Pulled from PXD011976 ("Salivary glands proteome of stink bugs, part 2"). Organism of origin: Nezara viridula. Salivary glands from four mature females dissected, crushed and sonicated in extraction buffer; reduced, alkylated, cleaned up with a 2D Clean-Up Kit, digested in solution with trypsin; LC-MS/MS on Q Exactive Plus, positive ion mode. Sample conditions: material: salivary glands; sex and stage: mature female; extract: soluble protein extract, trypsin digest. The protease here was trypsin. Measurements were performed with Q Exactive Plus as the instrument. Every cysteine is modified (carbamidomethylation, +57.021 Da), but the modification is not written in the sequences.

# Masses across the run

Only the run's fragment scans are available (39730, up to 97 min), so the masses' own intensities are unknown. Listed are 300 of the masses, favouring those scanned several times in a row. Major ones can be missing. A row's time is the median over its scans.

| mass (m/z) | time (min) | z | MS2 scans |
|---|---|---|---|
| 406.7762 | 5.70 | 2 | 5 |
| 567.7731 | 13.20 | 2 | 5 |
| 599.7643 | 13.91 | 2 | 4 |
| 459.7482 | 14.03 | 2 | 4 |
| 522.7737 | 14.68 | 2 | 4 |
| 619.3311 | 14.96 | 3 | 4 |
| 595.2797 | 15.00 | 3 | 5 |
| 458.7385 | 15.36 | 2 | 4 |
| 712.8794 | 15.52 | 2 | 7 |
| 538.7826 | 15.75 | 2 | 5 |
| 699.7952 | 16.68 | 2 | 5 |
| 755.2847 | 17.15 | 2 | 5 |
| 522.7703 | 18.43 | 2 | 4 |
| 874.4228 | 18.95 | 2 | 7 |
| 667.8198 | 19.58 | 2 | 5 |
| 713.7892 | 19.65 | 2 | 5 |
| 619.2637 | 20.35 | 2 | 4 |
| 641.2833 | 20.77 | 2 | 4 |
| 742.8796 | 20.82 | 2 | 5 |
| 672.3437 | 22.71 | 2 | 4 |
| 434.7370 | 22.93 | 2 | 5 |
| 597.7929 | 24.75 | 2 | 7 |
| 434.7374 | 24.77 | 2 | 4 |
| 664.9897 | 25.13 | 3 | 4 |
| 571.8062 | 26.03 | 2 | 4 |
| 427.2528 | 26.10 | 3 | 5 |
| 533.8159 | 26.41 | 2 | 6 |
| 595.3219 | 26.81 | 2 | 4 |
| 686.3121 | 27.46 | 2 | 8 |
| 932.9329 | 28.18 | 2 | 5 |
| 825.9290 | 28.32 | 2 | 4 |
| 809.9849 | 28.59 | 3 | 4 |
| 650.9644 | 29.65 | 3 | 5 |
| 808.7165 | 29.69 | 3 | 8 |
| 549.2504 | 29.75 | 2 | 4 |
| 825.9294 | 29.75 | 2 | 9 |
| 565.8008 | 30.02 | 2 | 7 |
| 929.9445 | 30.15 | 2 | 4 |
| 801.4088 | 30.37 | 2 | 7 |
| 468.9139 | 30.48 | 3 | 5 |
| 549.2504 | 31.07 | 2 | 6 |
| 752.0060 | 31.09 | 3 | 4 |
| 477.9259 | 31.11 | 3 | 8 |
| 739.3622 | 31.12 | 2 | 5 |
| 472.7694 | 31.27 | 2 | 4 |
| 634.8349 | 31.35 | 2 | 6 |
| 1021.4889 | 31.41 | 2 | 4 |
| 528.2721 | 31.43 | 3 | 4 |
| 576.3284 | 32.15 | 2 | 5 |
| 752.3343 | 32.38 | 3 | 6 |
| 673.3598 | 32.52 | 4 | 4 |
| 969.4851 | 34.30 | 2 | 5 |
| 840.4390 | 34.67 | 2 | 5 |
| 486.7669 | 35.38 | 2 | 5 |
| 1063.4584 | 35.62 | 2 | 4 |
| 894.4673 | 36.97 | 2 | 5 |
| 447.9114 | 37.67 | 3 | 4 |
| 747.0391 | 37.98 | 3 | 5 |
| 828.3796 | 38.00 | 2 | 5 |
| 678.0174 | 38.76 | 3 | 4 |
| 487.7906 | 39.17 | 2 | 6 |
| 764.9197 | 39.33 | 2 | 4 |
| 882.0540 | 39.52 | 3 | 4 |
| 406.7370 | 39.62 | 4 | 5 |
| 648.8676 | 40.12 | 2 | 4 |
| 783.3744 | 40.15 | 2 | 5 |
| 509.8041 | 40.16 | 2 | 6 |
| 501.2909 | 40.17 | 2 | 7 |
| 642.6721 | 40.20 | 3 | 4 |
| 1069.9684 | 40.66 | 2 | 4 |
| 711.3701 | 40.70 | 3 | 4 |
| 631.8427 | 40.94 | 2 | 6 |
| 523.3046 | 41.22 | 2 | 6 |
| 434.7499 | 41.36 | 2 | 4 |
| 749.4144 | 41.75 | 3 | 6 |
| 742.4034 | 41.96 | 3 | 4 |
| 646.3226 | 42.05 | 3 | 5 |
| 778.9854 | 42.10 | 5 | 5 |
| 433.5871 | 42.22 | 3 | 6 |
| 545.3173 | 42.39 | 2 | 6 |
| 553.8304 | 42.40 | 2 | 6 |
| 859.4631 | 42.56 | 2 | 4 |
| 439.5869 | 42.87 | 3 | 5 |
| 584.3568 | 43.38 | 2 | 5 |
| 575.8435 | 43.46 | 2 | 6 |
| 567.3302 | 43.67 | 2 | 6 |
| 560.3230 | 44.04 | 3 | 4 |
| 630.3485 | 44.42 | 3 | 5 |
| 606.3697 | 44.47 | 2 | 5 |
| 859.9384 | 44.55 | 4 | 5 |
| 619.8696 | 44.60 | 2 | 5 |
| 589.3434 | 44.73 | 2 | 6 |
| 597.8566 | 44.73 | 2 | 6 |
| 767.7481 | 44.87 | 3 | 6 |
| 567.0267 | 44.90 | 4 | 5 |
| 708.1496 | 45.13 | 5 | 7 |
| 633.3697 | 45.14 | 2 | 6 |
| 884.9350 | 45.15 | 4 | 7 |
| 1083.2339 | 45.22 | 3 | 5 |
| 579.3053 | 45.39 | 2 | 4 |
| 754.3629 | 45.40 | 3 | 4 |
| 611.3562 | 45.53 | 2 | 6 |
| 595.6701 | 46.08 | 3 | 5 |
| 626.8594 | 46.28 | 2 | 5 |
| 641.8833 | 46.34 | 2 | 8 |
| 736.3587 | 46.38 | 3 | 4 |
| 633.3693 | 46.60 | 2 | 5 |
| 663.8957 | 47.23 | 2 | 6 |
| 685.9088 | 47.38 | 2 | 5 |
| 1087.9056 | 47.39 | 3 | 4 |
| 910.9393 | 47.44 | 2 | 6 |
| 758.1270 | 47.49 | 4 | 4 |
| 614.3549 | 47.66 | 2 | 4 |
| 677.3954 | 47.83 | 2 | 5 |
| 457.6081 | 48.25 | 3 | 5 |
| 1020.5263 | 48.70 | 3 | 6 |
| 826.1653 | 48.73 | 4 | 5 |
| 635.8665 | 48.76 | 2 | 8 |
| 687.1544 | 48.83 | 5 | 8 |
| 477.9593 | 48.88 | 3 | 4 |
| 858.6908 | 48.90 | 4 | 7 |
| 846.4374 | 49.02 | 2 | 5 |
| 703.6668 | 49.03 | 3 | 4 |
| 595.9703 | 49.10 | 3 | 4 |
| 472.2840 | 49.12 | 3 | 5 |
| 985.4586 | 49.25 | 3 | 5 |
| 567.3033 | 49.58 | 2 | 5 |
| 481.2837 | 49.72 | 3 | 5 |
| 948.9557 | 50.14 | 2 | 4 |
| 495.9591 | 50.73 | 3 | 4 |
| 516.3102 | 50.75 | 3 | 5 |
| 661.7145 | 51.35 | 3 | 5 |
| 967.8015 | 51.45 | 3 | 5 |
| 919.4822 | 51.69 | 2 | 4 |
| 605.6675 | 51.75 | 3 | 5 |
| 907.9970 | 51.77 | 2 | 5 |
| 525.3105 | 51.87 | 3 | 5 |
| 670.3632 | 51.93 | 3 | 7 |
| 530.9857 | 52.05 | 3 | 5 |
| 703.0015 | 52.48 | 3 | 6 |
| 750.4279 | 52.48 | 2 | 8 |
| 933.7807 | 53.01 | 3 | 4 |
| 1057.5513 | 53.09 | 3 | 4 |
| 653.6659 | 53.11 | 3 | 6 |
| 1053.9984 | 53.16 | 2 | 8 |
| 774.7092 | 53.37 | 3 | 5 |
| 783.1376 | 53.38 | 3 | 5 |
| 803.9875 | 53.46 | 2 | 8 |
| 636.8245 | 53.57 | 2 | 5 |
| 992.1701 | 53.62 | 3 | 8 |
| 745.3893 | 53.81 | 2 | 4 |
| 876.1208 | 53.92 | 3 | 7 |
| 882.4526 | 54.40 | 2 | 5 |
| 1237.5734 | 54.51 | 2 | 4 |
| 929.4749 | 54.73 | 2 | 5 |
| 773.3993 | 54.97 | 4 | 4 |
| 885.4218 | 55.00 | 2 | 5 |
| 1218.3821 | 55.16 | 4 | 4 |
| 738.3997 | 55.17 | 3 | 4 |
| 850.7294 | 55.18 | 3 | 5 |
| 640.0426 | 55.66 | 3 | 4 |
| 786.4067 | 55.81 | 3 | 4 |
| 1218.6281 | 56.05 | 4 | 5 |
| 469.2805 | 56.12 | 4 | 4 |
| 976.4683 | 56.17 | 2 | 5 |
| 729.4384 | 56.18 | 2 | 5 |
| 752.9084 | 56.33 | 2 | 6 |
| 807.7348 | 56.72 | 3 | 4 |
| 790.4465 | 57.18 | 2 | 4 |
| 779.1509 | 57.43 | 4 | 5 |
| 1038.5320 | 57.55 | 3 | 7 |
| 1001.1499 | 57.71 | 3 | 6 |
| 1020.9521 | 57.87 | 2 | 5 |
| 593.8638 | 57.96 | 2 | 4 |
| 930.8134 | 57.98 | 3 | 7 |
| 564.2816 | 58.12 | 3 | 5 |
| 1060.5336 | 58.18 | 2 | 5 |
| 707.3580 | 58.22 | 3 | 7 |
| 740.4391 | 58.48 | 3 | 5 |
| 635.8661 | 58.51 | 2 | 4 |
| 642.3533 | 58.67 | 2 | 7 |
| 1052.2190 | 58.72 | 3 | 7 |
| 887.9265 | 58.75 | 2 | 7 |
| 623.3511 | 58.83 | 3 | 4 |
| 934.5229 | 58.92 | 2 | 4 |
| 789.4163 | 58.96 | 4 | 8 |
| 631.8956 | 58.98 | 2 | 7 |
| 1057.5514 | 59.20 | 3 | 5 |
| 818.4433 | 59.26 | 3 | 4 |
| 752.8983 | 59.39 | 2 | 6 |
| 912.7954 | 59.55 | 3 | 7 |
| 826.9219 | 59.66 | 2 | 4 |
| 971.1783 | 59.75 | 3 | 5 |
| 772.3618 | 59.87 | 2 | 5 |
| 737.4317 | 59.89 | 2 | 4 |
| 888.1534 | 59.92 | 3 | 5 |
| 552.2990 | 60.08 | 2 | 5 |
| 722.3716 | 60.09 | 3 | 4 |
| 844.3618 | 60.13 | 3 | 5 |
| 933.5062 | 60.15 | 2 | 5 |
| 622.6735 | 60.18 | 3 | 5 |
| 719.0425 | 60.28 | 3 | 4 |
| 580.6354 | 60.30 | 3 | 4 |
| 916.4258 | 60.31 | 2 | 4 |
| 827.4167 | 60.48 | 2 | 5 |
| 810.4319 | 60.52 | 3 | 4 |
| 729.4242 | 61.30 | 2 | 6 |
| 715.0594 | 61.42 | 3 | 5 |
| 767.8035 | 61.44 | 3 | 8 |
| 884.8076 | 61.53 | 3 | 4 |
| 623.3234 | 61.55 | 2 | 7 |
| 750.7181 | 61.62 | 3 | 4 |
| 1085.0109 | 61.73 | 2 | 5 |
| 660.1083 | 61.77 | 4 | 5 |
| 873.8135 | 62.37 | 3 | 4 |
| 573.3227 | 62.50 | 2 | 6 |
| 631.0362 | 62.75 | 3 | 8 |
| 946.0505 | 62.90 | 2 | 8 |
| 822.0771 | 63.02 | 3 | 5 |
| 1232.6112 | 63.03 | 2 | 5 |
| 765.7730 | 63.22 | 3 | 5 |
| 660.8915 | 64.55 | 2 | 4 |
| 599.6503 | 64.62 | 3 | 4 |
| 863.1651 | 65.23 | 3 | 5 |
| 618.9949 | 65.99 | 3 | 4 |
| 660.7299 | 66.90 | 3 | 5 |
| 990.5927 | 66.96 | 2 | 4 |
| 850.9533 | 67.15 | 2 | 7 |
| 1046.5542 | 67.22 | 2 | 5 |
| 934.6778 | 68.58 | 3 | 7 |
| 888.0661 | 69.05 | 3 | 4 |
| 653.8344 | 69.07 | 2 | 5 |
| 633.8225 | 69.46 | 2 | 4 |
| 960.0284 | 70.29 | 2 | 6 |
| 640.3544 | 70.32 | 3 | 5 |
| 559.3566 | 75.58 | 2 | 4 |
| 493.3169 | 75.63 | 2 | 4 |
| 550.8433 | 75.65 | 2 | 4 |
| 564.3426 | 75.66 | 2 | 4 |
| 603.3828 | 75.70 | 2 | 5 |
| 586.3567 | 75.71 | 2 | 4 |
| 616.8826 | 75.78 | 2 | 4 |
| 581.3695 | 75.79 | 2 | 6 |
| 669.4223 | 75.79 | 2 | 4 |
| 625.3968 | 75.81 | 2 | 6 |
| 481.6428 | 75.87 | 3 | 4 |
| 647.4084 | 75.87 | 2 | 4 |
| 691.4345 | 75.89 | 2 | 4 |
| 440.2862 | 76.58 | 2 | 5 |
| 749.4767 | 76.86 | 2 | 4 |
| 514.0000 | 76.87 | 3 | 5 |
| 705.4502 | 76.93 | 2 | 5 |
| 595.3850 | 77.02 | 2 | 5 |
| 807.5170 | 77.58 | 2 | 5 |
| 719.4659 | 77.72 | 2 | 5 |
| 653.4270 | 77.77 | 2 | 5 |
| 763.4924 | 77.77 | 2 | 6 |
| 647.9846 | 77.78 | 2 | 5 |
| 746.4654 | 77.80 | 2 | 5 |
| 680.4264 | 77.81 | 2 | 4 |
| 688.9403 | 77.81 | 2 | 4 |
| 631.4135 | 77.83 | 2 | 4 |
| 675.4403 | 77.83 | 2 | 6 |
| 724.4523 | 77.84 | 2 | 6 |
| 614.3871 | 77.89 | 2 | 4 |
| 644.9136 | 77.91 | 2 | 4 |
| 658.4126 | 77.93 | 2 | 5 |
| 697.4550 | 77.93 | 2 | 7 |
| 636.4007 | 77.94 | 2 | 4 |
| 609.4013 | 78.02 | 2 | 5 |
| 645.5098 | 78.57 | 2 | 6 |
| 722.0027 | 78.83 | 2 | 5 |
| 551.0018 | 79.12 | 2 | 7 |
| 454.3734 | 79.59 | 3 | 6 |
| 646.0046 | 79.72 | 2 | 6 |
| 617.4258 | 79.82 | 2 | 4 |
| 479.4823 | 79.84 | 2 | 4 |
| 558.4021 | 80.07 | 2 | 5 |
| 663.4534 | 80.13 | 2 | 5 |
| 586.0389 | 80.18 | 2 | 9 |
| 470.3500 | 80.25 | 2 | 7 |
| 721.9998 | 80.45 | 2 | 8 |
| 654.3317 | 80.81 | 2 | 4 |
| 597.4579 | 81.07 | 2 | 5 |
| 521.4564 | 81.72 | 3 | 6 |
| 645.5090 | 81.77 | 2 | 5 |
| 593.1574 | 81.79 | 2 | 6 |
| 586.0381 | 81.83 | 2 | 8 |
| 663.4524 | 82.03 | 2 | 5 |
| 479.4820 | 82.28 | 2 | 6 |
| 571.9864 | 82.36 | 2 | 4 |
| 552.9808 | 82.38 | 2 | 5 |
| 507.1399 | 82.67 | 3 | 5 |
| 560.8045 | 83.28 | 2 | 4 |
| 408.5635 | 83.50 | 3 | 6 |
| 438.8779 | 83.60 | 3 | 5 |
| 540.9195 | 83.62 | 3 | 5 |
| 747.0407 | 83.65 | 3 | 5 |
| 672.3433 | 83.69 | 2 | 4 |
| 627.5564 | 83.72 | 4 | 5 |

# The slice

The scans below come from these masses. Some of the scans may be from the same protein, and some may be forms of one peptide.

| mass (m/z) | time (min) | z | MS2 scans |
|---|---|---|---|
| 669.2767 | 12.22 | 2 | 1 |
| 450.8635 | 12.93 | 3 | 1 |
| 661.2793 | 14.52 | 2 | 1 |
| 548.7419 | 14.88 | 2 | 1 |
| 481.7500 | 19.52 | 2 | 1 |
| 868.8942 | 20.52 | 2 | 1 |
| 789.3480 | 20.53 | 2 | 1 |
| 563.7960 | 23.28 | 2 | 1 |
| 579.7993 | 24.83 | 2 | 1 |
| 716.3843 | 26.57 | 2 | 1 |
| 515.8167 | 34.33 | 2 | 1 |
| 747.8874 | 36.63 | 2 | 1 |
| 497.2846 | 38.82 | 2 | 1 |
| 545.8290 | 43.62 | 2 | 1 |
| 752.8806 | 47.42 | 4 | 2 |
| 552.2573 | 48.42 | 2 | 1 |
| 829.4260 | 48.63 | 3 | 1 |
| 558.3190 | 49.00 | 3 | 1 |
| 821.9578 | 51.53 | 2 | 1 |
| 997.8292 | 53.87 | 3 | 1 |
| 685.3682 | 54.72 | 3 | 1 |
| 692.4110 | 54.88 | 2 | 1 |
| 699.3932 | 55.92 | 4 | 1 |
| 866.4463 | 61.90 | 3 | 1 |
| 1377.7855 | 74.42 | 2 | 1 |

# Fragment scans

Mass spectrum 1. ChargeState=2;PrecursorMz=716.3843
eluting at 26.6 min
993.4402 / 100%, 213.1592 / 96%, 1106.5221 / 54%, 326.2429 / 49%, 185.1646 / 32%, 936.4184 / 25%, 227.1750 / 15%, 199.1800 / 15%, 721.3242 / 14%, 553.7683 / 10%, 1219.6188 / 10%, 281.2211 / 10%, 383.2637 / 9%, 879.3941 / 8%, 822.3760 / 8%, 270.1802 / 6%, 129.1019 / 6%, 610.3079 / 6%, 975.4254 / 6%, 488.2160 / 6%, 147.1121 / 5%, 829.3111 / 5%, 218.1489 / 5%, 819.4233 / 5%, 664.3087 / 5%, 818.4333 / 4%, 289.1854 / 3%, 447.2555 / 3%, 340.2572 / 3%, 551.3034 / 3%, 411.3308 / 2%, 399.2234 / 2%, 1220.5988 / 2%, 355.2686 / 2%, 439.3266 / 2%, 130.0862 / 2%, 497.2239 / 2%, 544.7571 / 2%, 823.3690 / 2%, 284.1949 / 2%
Peaks accounted for:
147.1121 y1 +K
218.1489 y2 +A
289.1854 y3 +A
447.2555 y5 +SA
664.3087 y7 +GC
721.3242 y8 +G
822.3760 y9 +T
879.3941 y10 +G
936.4184 y11 +G
993.4402 y12 +G
497.2239 y12^2
1106.5221 y13 +L
553.7683 y13^2
610.3079 y14^2 +I
213.1592 b2 +VL
326.2429 b3 +I
439.3266 b4 +L
129.1019 y1-H2O
130.0862 y1-NH3
975.4254 y12-H2O
488.2160 y12-H2O^2
544.7571 y13-H2O^2
185.1646 a2
411.3308 a4
199.1800 int. LI-CO
227.1750 int. LI
284.1949 int. ILG
340.2572 int. LIL
Candidate: VLILGGGTGGCSAAAK - 0.99
Source protein: Sulfide:quinone oxidoreductase, mitochondrial (NEZAVI_LOCUS10604, A0A9P0HGR7)

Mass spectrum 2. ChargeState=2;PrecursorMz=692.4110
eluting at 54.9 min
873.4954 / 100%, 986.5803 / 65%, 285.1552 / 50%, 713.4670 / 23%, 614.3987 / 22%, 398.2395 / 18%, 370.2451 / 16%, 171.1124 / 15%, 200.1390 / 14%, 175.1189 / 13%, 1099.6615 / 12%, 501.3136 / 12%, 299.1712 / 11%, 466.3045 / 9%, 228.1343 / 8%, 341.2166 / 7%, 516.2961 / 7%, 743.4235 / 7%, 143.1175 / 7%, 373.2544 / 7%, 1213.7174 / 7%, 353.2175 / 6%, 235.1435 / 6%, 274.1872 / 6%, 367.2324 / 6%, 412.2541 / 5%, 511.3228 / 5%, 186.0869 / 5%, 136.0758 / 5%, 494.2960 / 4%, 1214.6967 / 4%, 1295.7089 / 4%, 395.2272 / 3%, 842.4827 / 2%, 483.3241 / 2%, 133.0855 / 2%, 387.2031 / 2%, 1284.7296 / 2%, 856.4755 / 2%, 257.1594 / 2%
Peaks accounted for:
175.1189 y1 +R
274.1872 y2 +V
373.2544 y3 +V
501.3136 y4 +Q
614.3987 y5 +L
713.4670 y6 +V
873.4954 y7 +C
986.5803 y8 +L
1099.6615 y9 +L
1213.7174 y10 +N
171.1124 b2 +VA
285.1552 b3 +N
398.2395 b4 +L
511.3228 b5 +L
856.4755 y7-NH3
494.2960 b5-NH3
143.1175 a2
257.1594 a3
370.2451 a4
186.0869 int. AN
200.1390 int. NL-CO
228.1343 int. NL
299.1712 int. ANL
341.2166 int. NLL
387.2031 int. LLC
412.2541 int. ANLL
Candidate: VANLLCVLQVVR - 0.99
Source protein: Vesicle tethering protein Uso1/P115-like head domain-containing protein (NEZAVI_LOCUS14232, A0A9P0HNY3)

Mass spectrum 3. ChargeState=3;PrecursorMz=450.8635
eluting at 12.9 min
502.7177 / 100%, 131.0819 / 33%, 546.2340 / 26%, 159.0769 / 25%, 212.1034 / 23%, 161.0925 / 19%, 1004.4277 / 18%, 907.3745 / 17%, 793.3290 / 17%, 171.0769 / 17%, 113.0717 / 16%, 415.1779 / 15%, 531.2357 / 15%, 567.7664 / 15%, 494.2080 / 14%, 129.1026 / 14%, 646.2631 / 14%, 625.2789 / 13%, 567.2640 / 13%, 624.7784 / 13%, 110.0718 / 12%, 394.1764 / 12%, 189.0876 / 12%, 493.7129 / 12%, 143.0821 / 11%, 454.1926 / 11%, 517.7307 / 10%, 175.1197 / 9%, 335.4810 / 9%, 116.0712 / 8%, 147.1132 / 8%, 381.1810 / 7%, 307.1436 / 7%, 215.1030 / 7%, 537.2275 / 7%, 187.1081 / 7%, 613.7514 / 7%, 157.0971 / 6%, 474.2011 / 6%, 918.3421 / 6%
Peaks accounted for:
147.1132 y1 +K
307.1436 y2 +C
394.1764 y3 +S
531.2357 y4 +H
646.2631 y5 +D
793.3290 y6 +F
907.3745 y7 +N
454.1926 y7^2
1004.4277 y8 +P
502.7177 y8^2
546.2340 y9^2 +S
159.0769 b2 +AS
129.1026 y1-H2O
493.7129 y8-H2O^2
494.2080 y8-NH3^2
537.2275 y9-H2O^2
131.0819 a2
161.0925 int. ST-CO
171.0769 int. ST-H2O
189.0876 int. ST
212.1034 int. PN
474.2011 int. PNFD
110.0718 immonium H
Candidate: ASTSPNFDHSCK - 0.99
Source protein: Sulfide:quinone oxidoreductase, mitochondrial (NEZAVI_LOCUS10604, A0A9P0HGR7)

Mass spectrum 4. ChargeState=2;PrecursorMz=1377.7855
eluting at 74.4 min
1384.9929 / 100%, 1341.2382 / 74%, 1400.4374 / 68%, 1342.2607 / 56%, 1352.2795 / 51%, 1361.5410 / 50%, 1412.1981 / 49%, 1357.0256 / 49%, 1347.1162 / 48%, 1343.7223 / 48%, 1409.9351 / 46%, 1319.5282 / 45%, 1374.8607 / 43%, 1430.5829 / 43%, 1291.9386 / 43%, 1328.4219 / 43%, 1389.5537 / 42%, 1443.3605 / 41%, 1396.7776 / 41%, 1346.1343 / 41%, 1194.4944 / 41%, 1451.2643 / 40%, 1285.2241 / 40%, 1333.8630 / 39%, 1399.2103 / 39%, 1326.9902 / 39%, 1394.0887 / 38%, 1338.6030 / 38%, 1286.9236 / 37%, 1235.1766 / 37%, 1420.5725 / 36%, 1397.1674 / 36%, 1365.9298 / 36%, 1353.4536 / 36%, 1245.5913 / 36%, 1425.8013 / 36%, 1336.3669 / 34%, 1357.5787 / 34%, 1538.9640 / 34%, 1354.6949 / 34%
Peaks accounted for: -
Candidate: none found

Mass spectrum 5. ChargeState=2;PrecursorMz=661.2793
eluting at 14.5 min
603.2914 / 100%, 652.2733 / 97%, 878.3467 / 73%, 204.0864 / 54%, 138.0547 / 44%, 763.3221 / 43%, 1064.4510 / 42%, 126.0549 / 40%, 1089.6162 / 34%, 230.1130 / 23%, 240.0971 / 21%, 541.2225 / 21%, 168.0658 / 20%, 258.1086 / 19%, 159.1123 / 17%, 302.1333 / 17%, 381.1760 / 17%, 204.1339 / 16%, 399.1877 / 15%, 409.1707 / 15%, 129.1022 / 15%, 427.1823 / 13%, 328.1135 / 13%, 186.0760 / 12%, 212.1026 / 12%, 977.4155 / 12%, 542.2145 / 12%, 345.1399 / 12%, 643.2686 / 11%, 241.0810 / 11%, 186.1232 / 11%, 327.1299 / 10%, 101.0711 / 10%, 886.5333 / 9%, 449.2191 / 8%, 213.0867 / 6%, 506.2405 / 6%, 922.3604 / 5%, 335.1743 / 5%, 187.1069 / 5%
Peaks accounted for:
204.1339 y2 +GK
335.1743 y3 +M
449.2191 y5 +GG
506.2405 y6 +G
603.2914 y7 +P
763.3221 y8 +C
878.3467 y9 +D
977.4155 y10 +V
1064.4510 y11 +S
258.1086 b2 +QE
345.1399 b3 +S
129.1022 y1-H2O
186.1232 y2-H2O
187.1069 y2-NH3
240.0971 b2-H2O
241.0810 b2-NH3
327.1299 b3-H2O
328.1135 b3-NH3
427.1823 b4-NH3
541.2225 b5-H2O
542.2145 b5-NH3
101.0711 a1
230.1130 a2
652.2733 prec-H2O^2
212.1026 int. PGG
302.1333 int. SVD
Candidate: QESVDCPGGGMGK - 0.99
Source protein: Peptidase C1A papain C-terminal domain-containing protein (NEZAVI_LOCUS3478, A0A9P0ED13)

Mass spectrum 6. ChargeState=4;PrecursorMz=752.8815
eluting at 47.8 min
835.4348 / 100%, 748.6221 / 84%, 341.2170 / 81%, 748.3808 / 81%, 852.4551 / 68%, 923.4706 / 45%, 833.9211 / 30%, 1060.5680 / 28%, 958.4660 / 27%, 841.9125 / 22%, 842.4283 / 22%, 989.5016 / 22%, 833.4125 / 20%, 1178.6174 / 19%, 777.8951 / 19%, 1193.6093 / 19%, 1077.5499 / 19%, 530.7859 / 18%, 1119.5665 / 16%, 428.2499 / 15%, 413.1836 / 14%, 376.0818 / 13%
Peaks accounted for:
341.2170 y3 +PPK
428.2499 y4 +S
1060.5680 y10
530.7859 y10^2
777.8951 y14^2
841.9125 y15^2 +Q
852.4551 b7
833.4125 y15-NH3^2
835.4348 b7-NH3
1077.5499 b9-NH3
1178.6174 b10-NH3
1119.5665 b19-H2O^2
748.3808 prec-H2O^4
748.6221 prec-NH3^4
413.1836 int. PPMS
833.9211 y15-NH3^2 isotope
Candidate: QIDRPLEIETMQYSMLHAVPPMSPPK - 0.60; or anything else - 0.40
Source protein: Sulfide:quinone oxidoreductase, mitochondrial (NEZAVI_LOCUS10604, A0A9P0HGR7), if the peptide is right

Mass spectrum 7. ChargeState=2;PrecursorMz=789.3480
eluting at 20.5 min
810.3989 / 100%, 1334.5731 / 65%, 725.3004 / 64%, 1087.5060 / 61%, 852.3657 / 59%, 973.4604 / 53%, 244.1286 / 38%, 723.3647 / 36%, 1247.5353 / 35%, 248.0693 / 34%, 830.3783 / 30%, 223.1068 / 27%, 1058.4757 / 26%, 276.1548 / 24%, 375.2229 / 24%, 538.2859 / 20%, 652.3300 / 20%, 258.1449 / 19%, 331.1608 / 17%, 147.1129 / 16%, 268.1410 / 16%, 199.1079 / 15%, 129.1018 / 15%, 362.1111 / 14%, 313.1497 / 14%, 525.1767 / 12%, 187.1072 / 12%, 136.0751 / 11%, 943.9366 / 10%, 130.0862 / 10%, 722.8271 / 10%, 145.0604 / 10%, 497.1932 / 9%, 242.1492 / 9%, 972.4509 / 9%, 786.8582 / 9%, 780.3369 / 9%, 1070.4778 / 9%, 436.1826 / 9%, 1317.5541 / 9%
Peaks accounted for:
147.1129 y1 +K
276.1548 y2 +E
375.2229 y3 +V
538.2859 y4 +Y
652.3300 y5 +N
723.3647 y6 +A
810.3989 y7 +S
973.4604 y8 +Y
1087.5060 y9 +N
1247.5353 y10 +C
1334.5731 y11 +S
145.0604 b2 +SG
244.1286 b3 +V
331.1608 b4 +S
129.1018 y1-H2O
130.0862 y1-NH3
258.1449 y2-H2O
1070.4778 y9-NH3
313.1497 b4-H2O
780.3369 prec-H2O^2
187.1072 int. VS
248.0693 int. SC
362.1111 int. SCN
436.1826 int. NYSA
525.1767 int. SCNY
136.0751 immonium Y
Candidate: SGVSCNYSANYVEK - 0.99
Source protein: Sulfide:quinone oxidoreductase, mitochondrial (NEZAVI_LOCUS10604, A0A9P0HGR7)

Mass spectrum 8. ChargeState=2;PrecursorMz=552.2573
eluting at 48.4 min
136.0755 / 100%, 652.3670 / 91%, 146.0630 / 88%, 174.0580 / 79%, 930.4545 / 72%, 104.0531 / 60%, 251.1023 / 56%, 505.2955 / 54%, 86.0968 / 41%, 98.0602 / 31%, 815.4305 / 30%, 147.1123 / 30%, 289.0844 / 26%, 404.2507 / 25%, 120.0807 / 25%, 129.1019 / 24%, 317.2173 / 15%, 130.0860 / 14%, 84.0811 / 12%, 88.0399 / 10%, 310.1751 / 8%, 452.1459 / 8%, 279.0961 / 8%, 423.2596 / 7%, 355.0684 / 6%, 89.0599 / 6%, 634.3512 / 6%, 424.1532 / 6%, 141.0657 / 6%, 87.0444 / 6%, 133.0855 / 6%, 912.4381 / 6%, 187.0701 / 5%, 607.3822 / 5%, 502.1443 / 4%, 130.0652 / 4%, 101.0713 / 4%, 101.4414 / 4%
Peaks accounted for:
147.1123 y1 +K
317.2173 y3 +GL
404.2507 y4 +S
505.2955 y5 +T
652.3670 y6 +F
815.4305 y7 +Y
930.4545 y8 +D
174.0580 b1 +[+42.0106]-M
289.0844 b2 +D
452.1459 b3 +Y
129.1019 y1-H2O
130.0860 y1-NH3
634.3512 y6-H2O
912.4381 y8-H2O
146.0630 a1
424.1532 a3
251.1023 int. DY-CO
279.0961 int. DY
84.0811 immonium K-NH3
86.0968 immonium L/I
88.0399 immonium D
104.0531 immonium M
120.0807 immonium F
136.0755 immonium Y
Candidate: [+42.0106]-MDYFTSGLK - 0.99
Source protein: Vesicle tethering protein Uso1/P115-like head domain-containing protein (NEZAVI_LOCUS14232, A0A9P0HNY3)

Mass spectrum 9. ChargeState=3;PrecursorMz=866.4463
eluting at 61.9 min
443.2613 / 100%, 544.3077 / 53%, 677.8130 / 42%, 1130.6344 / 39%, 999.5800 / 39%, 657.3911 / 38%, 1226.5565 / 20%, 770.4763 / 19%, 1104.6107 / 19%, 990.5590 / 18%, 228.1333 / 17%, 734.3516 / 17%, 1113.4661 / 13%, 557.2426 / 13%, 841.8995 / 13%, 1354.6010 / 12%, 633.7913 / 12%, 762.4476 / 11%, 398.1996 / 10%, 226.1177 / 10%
Peaks accounted for:
443.2613 y4
544.3077 y5 +T
657.3911 y6 +I
770.4763 y7 +L
999.5800 y9 +TQ
1130.6344 y10 +M
1113.4661 b10
557.2426 b10^2
1226.5565 b11 +L
1354.6010 b12 +Q
677.8130 b12^2
734.3516 b13^2 +L
226.1177 int. PQ
398.1996 int. TPQA
Candidate: ALSNCHGPEFLQLMTQLITPQAK - 0.90
Source protein: Rab3 GTPase-activating protein non-catalytic subunit (NEZAVI_LOCUS14929, A0A9P0HS26)

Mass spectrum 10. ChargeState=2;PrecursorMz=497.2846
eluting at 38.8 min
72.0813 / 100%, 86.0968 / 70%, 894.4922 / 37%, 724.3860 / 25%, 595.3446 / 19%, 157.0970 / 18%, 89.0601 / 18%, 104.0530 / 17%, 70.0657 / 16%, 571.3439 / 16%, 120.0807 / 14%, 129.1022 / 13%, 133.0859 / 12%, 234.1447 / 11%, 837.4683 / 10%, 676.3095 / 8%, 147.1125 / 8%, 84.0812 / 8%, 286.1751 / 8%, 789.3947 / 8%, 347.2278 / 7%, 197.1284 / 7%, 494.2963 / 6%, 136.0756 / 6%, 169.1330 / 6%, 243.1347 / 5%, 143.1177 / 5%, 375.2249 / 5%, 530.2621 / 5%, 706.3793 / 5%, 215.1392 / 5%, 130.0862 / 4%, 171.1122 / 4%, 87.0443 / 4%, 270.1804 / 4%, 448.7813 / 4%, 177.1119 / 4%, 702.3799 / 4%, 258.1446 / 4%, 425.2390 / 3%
Peaks accounted for:
147.1125 y1 +K
234.1447 y2 +S
347.2278 y3 +L
494.2963 y4 +F
595.3446 y5 +T
724.3860 y6 +E
837.4683 y7 +L
894.4922 y8 +G
157.0970 b2 +VG
270.1804 b3 +L
130.0862 y1-NH3
706.3793 y6-H2O
129.1022 a2
143.1177 int. GL-CO
171.1122 int. GL
215.1392 int. LE-CO
243.1347 int. LE
72.0813 immonium V
84.0812 immonium K-NH3
86.0968 immonium L/I
120.0807 immonium F
Candidate: VGLETFLSK - 0.99
Source protein: Vesicle tethering protein Uso1/P115-like head domain-containing protein (NEZAVI_LOCUS14232, A0A9P0HNY3)

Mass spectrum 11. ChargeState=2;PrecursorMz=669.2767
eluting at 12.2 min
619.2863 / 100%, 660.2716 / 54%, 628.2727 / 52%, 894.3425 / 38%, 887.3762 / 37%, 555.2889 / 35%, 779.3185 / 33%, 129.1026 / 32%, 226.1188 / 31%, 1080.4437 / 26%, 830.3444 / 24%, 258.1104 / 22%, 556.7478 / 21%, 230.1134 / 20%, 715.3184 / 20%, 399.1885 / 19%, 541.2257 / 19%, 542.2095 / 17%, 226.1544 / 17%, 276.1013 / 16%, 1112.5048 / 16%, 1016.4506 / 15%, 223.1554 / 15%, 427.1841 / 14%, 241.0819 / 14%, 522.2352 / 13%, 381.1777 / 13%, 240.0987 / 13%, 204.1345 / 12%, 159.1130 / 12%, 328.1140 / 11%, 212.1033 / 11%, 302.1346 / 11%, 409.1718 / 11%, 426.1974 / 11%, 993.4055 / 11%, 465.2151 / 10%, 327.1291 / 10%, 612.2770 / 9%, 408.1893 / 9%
Against scan 5, this peptide measures about 15.99 Da heavier. The peaks in common include scan 5's b2 and y2. Moved by the same mass: that scan's y5 to 465.2151, y6 to 522.2352, y7 to 619.2863, y8 to 779.3185, y9 to 894.3425.
Peaks accounted for:
204.1345 y2 +GK
408.1893 y4 +GM[+15.9949]
465.2151 y5 +G
522.2352 y6 +G
619.2863 y7 +P
779.3185 y8 +C
894.3425 y9 +D
993.4055 y10 +V
1080.4437 y11 +S
258.1104 b2 +QE
129.1026 y1-H2O
555.2889 y7-CH4SO
715.3184 y8-CH4SO
830.3444 y9-CH4SO
1016.4506 y11-CH4SO
240.0987 b2-H2O
241.0819 b2-NH3
327.1291 b3-H2O
328.1140 b3-NH3
426.1974 b4-H2O
427.1841 b4-NH3
541.2257 b5-H2O
542.2095 b5-NH3
230.1134 a2
660.2716 prec-H2O^2
212.1033 int. PGG
302.1346 int. SVD
Candidate: QESVDCPGGGM[+15.9949]GK - 0.99
Source protein: Peptidase C1A papain C-terminal domain-containing protein (NEZAVI_LOCUS3478, A0A9P0ED13)

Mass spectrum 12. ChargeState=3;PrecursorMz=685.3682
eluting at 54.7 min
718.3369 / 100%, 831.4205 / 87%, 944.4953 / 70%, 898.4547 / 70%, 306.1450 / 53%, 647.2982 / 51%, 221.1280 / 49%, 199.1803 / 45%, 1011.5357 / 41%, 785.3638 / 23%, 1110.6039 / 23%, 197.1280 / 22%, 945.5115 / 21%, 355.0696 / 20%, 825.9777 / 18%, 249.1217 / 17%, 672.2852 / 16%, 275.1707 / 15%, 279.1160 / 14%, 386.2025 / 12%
Peaks accounted for:
275.1707 y2 +QK
647.2982 y5 +DQE
718.3369 y6 +A
831.4205 y7 +I
944.4953 y8 +L
785.3638 b7
898.4547 b8 +L
1011.5357 b9 +L
1110.6039 b10 +V
386.2025 y3-H2O
199.1803 a2
Candidate: LLADQEDLLVLIADQEQK - 0.90
Source protein: Vesicle tethering protein Uso1/P115-like head domain-containing protein (NEZAVI_LOCUS14232, A0A9P0HNY3)

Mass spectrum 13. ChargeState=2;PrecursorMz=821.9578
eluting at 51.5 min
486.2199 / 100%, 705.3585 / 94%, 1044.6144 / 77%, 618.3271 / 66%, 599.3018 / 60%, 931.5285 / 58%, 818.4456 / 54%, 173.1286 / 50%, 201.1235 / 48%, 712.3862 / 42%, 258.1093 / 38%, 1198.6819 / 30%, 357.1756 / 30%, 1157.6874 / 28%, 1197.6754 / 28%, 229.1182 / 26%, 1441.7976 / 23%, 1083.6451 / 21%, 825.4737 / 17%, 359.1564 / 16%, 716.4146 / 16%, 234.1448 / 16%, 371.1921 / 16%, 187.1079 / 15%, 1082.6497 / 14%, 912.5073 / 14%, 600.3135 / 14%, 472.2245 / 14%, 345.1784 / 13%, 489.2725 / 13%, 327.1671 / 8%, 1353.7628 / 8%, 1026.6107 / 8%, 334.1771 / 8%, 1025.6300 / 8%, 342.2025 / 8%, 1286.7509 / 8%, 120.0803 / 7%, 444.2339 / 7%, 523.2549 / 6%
Peaks accounted for:
234.1448 y2 +SK
618.3271 y6
705.3585 y7 +S
818.4456 y8 +I
931.5285 y9 +L
1044.6144 y10 +I
1157.6874 y11 +I
1286.7509 y12 +E
229.1182 b2 +DI
357.1756 b3 +Q
486.2199 b4 +E
599.3018 b5 +I
712.3862 b6 +I
825.4737 b7 +L
600.3135 y6-H2O
1026.6107 y10-H2O
201.1235 a2
187.1079 int. VS
258.1093 int. QE
371.1921 int. IQE
472.2245 int. PMGVS
Candidate: DIQEIILISPMGVSK - 0.99
Source protein: Vesicle tethering protein Uso1/P115-like head domain-containing protein (NEZAVI_LOCUS14232, A0A9P0HNY3)

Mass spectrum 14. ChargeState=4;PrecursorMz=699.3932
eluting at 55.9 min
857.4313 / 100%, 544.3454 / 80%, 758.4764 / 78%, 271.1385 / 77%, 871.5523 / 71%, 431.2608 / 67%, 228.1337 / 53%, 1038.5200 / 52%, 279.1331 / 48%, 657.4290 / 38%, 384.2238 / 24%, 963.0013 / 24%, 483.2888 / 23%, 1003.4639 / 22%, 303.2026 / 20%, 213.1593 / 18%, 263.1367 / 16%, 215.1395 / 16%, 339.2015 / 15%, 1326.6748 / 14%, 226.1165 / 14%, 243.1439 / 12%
Peaks accounted for:
303.2026 y3 +GVK
431.2608 y5 +GA
544.3454 y6 +I
657.4290 y7 +L
758.4764 y8 +T
871.5523 y9 +L
271.1385 b3 +GNV
384.2238 b4 +I
483.2888 b5 +V
857.4313 b15^2
243.1439 a3
213.1593 int. VI
215.1395 int. LT
226.1165 int. QP
228.1337 int. AGV
339.2015 int. QPL
Candidate: GNVIVIDPADKHYYQPLLTLIGAGVK - 0.90
Source protein: Sulfide:quinone oxidoreductase, mitochondrial (NEZAVI_LOCUS10604, A0A9P0HGR7)

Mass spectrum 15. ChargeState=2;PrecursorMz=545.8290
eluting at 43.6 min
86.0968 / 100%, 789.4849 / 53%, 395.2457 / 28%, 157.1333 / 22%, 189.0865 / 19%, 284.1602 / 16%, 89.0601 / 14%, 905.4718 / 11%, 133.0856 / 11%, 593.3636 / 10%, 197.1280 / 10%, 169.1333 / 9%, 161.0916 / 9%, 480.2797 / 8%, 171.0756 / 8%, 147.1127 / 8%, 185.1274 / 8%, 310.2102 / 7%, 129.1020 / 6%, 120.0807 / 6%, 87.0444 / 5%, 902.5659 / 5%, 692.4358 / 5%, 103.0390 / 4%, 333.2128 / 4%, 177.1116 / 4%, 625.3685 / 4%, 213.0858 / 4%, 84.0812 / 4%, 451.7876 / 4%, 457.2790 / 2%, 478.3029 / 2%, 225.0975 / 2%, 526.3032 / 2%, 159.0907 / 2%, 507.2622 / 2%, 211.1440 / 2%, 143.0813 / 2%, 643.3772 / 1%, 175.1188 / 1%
Peaks accounted for:
147.1127 y1 +K
333.2128 y3 +SV
480.2797 y4 +F
593.3636 y5 +I
692.4358 y6 +V
789.4849 y7 +P
395.2457 y7^2
902.5659 y8 +L
451.7876 y8^2
189.0865 b2 +TS
129.1020 y1-H2O
171.0756 b2-H2O
284.1602 b3-H2O
161.0916 a2
169.1333 int. PV-CO
197.1280 int. PV
211.1440 int. LP
310.2102 int. LPV
457.2790 int. PVIF
643.3772 int. PVIFSV
84.0812 immonium K-NH3
86.0968 immonium L/I
120.0807 immonium F
Candidate: TSLPVIFSVK - 0.99
Source protein: Sulfide:quinone oxidoreductase, mitochondrial (NEZAVI_LOCUS10604, A0A9P0HGR7)

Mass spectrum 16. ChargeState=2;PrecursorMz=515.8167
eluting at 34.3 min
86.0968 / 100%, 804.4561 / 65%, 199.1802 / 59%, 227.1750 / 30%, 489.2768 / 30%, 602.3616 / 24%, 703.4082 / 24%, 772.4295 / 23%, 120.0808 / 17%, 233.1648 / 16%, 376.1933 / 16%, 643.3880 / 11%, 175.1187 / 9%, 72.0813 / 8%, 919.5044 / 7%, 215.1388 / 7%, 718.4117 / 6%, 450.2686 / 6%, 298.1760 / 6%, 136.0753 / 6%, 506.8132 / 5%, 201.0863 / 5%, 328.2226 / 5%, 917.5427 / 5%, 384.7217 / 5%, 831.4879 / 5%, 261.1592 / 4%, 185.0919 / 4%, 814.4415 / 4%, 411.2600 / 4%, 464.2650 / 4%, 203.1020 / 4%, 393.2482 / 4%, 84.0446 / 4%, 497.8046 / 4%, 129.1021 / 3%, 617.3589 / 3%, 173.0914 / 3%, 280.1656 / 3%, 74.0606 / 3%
Peaks accounted for:
175.1187 y1 +R
376.1933 y3 +SN
489.2768 y4 +L
602.3616 y5 +L
703.4082 y6 +T
804.4561 y7 +T
917.5427 y8 +L
227.1750 b2 +LL
328.2226 b3 +T
450.2686 y8-H2O^2
411.2600 b4-H2O
199.1802 a2
506.8132 prec-H2O^2
185.0919 int. TT-H2O
203.1020 int. TT
215.1388 int. LT
74.0606 immonium T
86.0968 immonium L/I
Candidate: LLTTLLSNR - 0.99
Source protein: Vesicle tethering protein Uso1/P115-like head domain-containing protein (NEZAVI_LOCUS14232, A0A9P0HNY3)

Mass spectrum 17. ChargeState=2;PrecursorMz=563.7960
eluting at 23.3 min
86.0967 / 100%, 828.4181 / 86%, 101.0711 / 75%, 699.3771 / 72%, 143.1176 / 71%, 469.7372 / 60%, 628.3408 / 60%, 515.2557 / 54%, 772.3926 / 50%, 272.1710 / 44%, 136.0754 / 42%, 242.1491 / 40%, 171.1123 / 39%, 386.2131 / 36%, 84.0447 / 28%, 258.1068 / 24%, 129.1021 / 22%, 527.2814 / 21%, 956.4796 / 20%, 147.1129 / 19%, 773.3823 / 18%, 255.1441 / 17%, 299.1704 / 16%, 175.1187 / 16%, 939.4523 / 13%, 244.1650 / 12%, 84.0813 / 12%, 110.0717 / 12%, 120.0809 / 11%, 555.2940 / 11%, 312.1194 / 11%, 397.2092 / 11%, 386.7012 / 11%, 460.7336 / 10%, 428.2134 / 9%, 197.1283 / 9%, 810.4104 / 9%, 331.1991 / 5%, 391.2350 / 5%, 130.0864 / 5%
Peaks accounted for:
175.1187 y1 +R
272.1710 y2 +P
386.2131 y3 +N
515.2557 y4 +E
628.3408 y5 +L
699.3771 y6 +A
828.4181 y7 +E
956.4796 y8 +Q
171.1123 b2 +GL
299.1704 b3 +Q
428.2134 b4 +E
255.1441 y2-NH3
810.4104 y7-H2O
939.4523 y8-NH3
469.7372 y8-H2O^2
143.1176 a2
242.1491 int. LQ
258.1068 int. QE
84.0447 immonium E-H2O
86.0967 immonium L/I
101.0711 immonium Q
Candidate: GLQEALENPR - 0.99
Source protein: Sulfide:quinone oxidoreductase, mitochondrial (NEZAVI_LOCUS10604, A0A9P0HGR7)

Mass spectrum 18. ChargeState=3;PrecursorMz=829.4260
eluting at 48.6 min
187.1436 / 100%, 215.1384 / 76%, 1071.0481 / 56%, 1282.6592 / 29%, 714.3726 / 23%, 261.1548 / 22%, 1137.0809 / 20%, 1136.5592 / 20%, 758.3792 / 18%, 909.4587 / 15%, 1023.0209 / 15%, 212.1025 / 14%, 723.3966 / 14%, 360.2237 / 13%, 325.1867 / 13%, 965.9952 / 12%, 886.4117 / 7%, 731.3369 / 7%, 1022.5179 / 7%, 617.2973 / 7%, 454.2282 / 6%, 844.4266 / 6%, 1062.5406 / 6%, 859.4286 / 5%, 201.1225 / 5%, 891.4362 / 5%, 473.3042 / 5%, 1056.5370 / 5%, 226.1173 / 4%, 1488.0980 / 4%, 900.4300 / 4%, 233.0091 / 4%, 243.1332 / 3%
Peaks accounted for:
261.1548 y2 +NK
360.2237 y3 +V
473.3042 y4 +I
723.3966 y6 +SY
1282.6592 y11
844.4266 y14^2 +YNK
1022.5179 y17^2 +NLE
1071.0481 y18^2 +P
1136.5592 y19^2 +M
215.1384 b2 +TI
900.4300 y15-NH3^2
1062.5406 y18-NH3^2
187.1436 a2
201.1225 int. SL
212.1025 int. PN
243.1332 int. LE
325.1867 int. PNL
454.2282 int. PNLE
731.3369 int. PNLEYN
1023.0209 y17^2 isotope
Candidate: TIMPNLEYNKPDFSLSYIVNK - 0.90
Source protein: Rab3 GTPase-activating protein non-catalytic subunit (NEZAVI_LOCUS14929, A0A9P0HS26)

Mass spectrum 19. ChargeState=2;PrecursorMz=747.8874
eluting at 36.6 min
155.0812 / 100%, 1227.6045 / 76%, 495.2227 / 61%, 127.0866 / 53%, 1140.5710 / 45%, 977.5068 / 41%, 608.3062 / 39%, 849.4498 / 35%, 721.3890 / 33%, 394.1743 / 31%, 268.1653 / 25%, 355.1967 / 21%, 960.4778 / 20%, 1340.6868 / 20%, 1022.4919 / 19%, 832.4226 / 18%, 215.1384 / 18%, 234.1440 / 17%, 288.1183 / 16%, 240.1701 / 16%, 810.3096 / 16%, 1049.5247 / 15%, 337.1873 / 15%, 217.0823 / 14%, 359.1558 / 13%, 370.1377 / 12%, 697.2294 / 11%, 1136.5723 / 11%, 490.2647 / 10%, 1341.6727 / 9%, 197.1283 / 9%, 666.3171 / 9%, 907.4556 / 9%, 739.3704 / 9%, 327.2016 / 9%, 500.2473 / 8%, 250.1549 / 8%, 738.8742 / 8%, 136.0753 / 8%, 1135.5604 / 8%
Peaks accounted for:
234.1440 y2 +SK
394.1743 y3 +C
495.2227 y4 +T
608.3062 y5 +L
721.3890 y6 +L
849.4498 y7 +Q
977.5068 y8 +Q
1140.5710 y9 +Y
1227.6045 y10 +S
1340.6868 y11 +L
155.0812 b2 +GP
268.1653 b3 +L
355.1967 b4 +S
832.4226 y7-NH3
960.4778 y8-NH3
250.1549 b3-H2O
337.1873 b4-H2O
500.2473 b5-H2O
127.0866 a2
240.1701 a3
327.2016 a4
738.8742 prec-H2O^2
739.3704 prec-NH3^2
197.1283 int. LT-H2O
215.1384 int. LT
136.0753 immonium Y
Candidate: GPLSYQQLLTCSK - 0.99
Source protein: Peptidase C1A papain C-terminal domain-containing protein (NEZAVI_LOCUS3478, A0A9P0ED13)

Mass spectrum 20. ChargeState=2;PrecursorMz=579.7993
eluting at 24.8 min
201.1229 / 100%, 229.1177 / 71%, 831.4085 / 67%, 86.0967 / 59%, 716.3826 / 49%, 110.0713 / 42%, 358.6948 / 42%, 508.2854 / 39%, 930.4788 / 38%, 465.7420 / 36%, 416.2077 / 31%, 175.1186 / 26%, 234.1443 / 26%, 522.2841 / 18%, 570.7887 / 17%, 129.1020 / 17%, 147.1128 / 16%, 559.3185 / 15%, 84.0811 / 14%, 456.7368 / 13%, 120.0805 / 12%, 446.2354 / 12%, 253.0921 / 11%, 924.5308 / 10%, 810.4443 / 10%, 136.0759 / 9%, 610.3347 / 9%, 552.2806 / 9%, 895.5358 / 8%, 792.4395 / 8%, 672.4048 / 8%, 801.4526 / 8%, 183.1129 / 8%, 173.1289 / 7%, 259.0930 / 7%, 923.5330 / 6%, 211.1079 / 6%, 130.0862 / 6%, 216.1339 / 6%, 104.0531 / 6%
Peaks accounted for:
175.1186 y1 +R
508.2854 y4 +GYL
716.3826 y6 +HA
358.6948 y6^2
831.4085 y7 +D
416.2077 y7^2
930.4788 y8 +V
465.7420 y8^2
522.2841 y9^2 +L
229.1177 b2 +DL
456.7368 y8-H2O^2
211.1079 b2-H2O
201.1229 a2
570.7887 prec-H2O^2
253.0921 int. DH
86.0967 immonium L/I
110.0713 immonium H
136.0759 immonium Y
Candidate: DLVDHAGYLR - 0.99
Source protein: Sulfide:quinone oxidoreductase, mitochondrial (NEZAVI_LOCUS10604, A0A9P0HGR7)

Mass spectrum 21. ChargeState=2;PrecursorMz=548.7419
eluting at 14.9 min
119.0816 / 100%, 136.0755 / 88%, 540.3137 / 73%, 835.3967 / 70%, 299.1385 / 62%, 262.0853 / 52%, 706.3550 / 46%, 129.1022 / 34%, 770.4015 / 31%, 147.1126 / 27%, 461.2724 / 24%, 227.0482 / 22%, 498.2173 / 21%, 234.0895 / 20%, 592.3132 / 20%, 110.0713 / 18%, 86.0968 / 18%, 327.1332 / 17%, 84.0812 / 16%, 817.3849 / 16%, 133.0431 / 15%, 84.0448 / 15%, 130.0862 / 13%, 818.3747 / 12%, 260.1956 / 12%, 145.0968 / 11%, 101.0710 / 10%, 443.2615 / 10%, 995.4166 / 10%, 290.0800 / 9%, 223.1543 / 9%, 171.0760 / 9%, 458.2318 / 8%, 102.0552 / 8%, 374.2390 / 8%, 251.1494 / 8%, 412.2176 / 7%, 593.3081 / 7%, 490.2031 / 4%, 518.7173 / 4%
Peaks accounted for:
147.1126 y1 +K
260.1956 y2 +L
374.2390 y3 +N
461.2724 y4 +S
592.3132 y5 +M
706.3550 y6 +N
835.3967 y7 +E
498.2173 y8^2 +C
262.0853 b2 +TC
129.1022 y1-H2O
130.0862 y1-NH3
443.2615 y4-H2O
817.3849 y7-H2O
818.3747 y7-NH3
234.0895 a2
84.0448 immonium E-H2O
84.0812 immonium K-NH3
86.0968 immonium L/I
102.0552 immonium E
133.0431 immonium C(cam)
Candidate: TCENMSNLK - 0.99
Source protein: Sulfide:quinone oxidoreductase, mitochondrial (NEZAVI_LOCUS10604, A0A9P0HGR7)

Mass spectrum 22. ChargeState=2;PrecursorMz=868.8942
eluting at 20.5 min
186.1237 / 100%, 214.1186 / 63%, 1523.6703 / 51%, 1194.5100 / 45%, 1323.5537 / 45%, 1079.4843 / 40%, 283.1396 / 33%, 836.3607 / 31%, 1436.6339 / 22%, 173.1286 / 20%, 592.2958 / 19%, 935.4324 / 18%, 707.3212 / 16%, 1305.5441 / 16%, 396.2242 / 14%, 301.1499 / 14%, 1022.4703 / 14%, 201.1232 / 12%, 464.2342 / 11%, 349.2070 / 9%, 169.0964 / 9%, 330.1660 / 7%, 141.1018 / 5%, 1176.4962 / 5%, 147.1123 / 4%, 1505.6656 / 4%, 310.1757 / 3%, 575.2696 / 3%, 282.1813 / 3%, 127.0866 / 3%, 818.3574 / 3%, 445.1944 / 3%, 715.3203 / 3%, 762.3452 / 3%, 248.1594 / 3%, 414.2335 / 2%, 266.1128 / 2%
Peaks accounted for:
147.1123 y1 +K
248.1594 y2 +T
349.2070 y3 +T
464.2342 y4 +D
592.2958 y5 +Q
707.3212 y6 +D
836.3607 y7 +E
935.4324 y8 +V
1022.4703 y9 +S
1079.4843 y10 +G
1194.5100 y11 +D
1323.5537 y12 +E
1436.6339 y13 +L
1523.6703 y14 +S
762.3452 y14^2
214.1186 b2 +NV
301.1499 b3 +S
414.2335 b4 +L
715.3203 b7 +EDG
575.2696 y5-NH3
818.3574 y7-H2O
1176.4962 y11-H2O
1305.5441 y12-H2O
1505.6656 y14-H2O
283.1396 b3-H2O
396.2242 b4-H2O
186.1237 a2
173.1286 int. SL-CO
201.1232 int. SL
330.1660 int. SLE
445.1944 int. SLED
Candidate: NVSLEDGSVEDQDTTK - 0.99
Source protein: Vesicle tethering protein Uso1/P115-like head domain-containing protein (NEZAVI_LOCUS14232, A0A9P0HNY3)

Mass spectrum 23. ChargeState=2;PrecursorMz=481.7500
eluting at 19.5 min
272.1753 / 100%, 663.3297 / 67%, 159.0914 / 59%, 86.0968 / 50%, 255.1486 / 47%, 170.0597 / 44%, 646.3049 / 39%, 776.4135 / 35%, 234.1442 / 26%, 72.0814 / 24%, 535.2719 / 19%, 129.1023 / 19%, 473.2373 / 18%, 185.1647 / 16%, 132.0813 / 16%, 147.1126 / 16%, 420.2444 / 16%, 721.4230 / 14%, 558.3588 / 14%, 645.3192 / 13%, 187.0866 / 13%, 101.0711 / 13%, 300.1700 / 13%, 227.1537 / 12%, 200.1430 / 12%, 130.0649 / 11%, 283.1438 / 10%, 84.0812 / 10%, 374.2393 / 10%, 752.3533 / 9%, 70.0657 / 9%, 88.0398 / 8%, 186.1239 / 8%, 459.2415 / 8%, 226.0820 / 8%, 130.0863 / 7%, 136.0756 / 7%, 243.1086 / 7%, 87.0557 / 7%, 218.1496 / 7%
Peaks accounted for:
147.1126 y1 +K
234.1442 y2 +S
420.2444 y4 +SV
535.2719 y5 +D
663.3297 y6 +Q
776.4135 y7 +I
300.1700 b2 +WI
129.1023 y1-H2O
130.0863 y1-NH3
645.3192 y6-H2O
646.3049 y6-NH3
272.1753 a2
473.2373 prec-NH3^2
72.0814 immonium V
84.0812 immonium K-NH3
86.0968 immonium L/I
88.0398 immonium D
101.0711 immonium Q
159.0914 immonium W
Candidate: WIQDSVSK - 0.99
Source protein: Sulfide:quinone oxidoreductase, mitochondrial (NEZAVI_LOCUS10604, A0A9P0HGR7)

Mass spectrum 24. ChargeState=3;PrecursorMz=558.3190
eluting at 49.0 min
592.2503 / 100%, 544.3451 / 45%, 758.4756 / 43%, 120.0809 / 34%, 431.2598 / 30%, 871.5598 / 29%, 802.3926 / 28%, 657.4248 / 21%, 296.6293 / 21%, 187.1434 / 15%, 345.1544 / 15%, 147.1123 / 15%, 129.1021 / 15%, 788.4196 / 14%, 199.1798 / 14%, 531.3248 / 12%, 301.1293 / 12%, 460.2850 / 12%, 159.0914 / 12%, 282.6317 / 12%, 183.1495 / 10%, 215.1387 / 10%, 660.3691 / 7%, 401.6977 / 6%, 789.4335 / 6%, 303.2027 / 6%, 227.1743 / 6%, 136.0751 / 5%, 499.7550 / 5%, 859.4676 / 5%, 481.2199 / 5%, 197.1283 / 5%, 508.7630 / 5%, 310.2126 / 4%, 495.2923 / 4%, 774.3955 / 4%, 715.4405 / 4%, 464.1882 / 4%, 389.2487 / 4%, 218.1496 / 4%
Relative to scan 14, the neutral mass is about 1121.61 Da lighter. Shared peaks include that scan's y3, y5, y6, y7, y8 and y9. Shifted by that mass, divided by the ion's charge: scan 14's b15^2 to 296.6293 (b4^2 here).
Peaks accounted for:
147.1123 y1 +K
303.2027 y3 +GV
431.2598 y5 +GA
544.3451 y6 +I
657.4248 y7 +L
758.4756 y8 +T
871.5598 y9 +L
301.1293 b2 +HY
464.1882 b3 +Y
592.2503 b4 +Q
296.6293 b4^2
345.1544 b5^2 +P
802.3926 b6 +L
401.6977 b6^2
508.7630 b8^2 +LT
129.1021 y1-H2O
499.7550 b8-H2O^2
774.3955 a6
187.1434 int. LT-CO
197.1283 int. LT-H2O
199.1798 int. LL-CO
215.1387 int. LT
227.1743 int. LL
136.0751 immonium Y
Candidate: HYYQPLLTLIGAGVK - 0.99
Source protein: Sulfide:quinone oxidoreductase, mitochondrial (NEZAVI_LOCUS10604, A0A9P0HGR7)

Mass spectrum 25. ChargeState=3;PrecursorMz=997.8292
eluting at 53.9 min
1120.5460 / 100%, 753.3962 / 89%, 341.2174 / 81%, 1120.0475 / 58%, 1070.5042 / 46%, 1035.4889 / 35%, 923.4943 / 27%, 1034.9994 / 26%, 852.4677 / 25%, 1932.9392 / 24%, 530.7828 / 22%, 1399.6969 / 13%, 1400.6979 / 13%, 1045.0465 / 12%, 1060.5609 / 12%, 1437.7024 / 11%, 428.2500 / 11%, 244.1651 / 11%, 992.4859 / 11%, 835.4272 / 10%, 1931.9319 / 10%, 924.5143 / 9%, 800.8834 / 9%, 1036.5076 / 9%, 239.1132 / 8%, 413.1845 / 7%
Peaks accounted for:
244.1651 y2 +PK
341.2174 y3 +P
428.2500 y4 +S
753.3962 y7 +PPM
852.4677 y8 +V
923.4943 y9 +A
1060.5609 y10 +H
530.7828 y10^2
835.4272 b7
1437.7024 b12
800.8834 b13^2 +Y
1931.9319 b16 +SML
1034.9994 b17^2 +H
1070.5042 b18^2 +A
1120.0475 b19^2 +V
413.1845 int. PPMS
1120.5460 b19^2 isotope
Candidate: [-17.0265]-QIDRPLEIETMQYSMLHAVPPMSPPK - 0.90
Source protein: Sulfide:quinone oxidoreductase, mitochondrial (NEZAVI_LOCUS10604, A0A9P0HGR7)

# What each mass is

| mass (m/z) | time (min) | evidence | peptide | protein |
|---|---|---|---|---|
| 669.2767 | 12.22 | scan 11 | QESVDCPGGGM[+15.9949]GK | Peptidase C1A papain C-terminal domain-containing protein (A0A9P0ED13) |
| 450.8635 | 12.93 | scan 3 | ASTSPNFDHSCK | Sulfide:quinone oxidoreductase, mitochondrial (A0A9P0HGR7) |
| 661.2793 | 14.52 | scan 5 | QESVDCPGGGMGK | Peptidase C1A papain C-terminal domain-containing protein (A0A9P0ED13) |
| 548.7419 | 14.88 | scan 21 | TCENMSNLK | Sulfide:quinone oxidoreductase, mitochondrial (A0A9P0HGR7) |
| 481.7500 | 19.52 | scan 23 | WIQDSVSK | Sulfide:quinone oxidoreductase, mitochondrial (A0A9P0HGR7) |
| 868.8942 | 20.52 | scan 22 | NVSLEDGSVEDQDTTK | Vesicle tethering protein Uso1/P115-like head domain-containing protein (A0A9P0HNY3) |
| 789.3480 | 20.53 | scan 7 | SGVSCNYSANYVEK | Sulfide:quinone oxidoreductase, mitochondrial (A0A9P0HGR7) |
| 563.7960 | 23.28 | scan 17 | GLQEALENPR | Sulfide:quinone oxidoreductase, mitochondrial (A0A9P0HGR7) |
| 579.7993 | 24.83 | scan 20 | DLVDHAGYLR | Sulfide:quinone oxidoreductase, mitochondrial (A0A9P0HGR7) |
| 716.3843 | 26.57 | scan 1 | VLILGGGTGGCSAAAK | Sulfide:quinone oxidoreductase, mitochondrial (A0A9P0HGR7) |
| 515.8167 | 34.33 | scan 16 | LLTTLLSNR | Vesicle tethering protein Uso1/P115-like head domain-containing protein (A0A9P0HNY3) |
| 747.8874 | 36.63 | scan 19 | GPLSYQQLLTCSK | Peptidase C1A papain C-terminal domain-containing protein (A0A9P0ED13) |
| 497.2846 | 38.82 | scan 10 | VGLETFLSK | Vesicle tethering protein Uso1/P115-like head domain-containing protein (A0A9P0HNY3) |
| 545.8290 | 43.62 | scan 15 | TSLPVIFSVK | Sulfide:quinone oxidoreductase, mitochondrial (A0A9P0HGR7) |
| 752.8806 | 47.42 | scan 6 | QIDRPLEIETMQYSMLHAVPPMSPPK (uncertain) | Sulfide:quinone oxidoreductase, mitochondrial (A0A9P0HGR7), if the peptide is right |
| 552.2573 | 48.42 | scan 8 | [+42.0106]-MDYFTSGLK | Vesicle tethering protein Uso1/P115-like head domain-containing protein (A0A9P0HNY3) |
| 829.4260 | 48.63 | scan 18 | TIMPNLEYNKPDFSLSYIVNK | Rab3 GTPase-activating protein non-catalytic subunit (A0A9P0HS26) |
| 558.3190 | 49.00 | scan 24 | HYYQPLLTLIGAGVK | Sulfide:quinone oxidoreductase, mitochondrial (A0A9P0HGR7) |
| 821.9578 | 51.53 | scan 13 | DIQEIILISPMGVSK | Vesicle tethering protein Uso1/P115-like head domain-containing protein (A0A9P0HNY3) |
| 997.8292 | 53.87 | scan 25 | [-17.0265]-QIDRPLEIETMQYSMLHAVPPMSPPK | Sulfide:quinone oxidoreductase, mitochondrial (A0A9P0HGR7) |
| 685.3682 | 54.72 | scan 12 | LLADQEDLLVLIADQEQK | Vesicle tethering protein Uso1/P115-like head domain-containing protein (A0A9P0HNY3) |
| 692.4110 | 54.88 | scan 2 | VANLLCVLQVVR | Vesicle tethering protein Uso1/P115-like head domain-containing protein (A0A9P0HNY3) |
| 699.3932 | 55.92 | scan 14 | GNVIVIDPADKHYYQPLLTLIGAGVK | Sulfide:quinone oxidoreductase, mitochondrial (A0A9P0HGR7) |
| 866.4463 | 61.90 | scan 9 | ALSNCHGPEFLQLMTQLITPQAK | Rab3 GTPase-activating protein non-catalytic subunit (A0A9P0HS26) |
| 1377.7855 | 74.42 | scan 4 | no label | - |

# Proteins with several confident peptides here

- Scans 1, 3, 7, 14, 15, 17, 20, 21, 23, 24 and 25: 11 peptides of Sulfide:quinone oxidoreductase, mitochondrial (NEZAVI_LOCUS10604, A0A9P0HGR7). These scans cover residues 19-46, 54-79, 98-105, 141-173, 218-227, 264-289 and 297-306 of its 441 residues. Scan 6 may belong here too.
- Scans 2, 8, 10, 12, 13, 16 and 22: 7 peptides of Vesicle tethering protein Uso1/P115-like head domain-containing protein (NEZAVI_LOCUS14232, A0A9P0HNY3). These scans cover residues 1-9, 158-166, 169-183, 293-304, 587-595, 759-774 and 779-796 of its 824 residues.
- Scans 5, 11 and 19: 2 peptides of Peptidase C1A papain C-terminal domain-containing protein (NEZAVI_LOCUS3478, A0A9P0ED13). These scans cover residues 15-27 and 76-88 of its 169 residues.
- Scans 9 and 18: 2 peptides of Rab3 GTPase-activating protein non-catalytic subunit (NEZAVI_LOCUS14929, A0A9P0HS26). These scans cover residues 526-548 and 860-880 of its 1329 residues.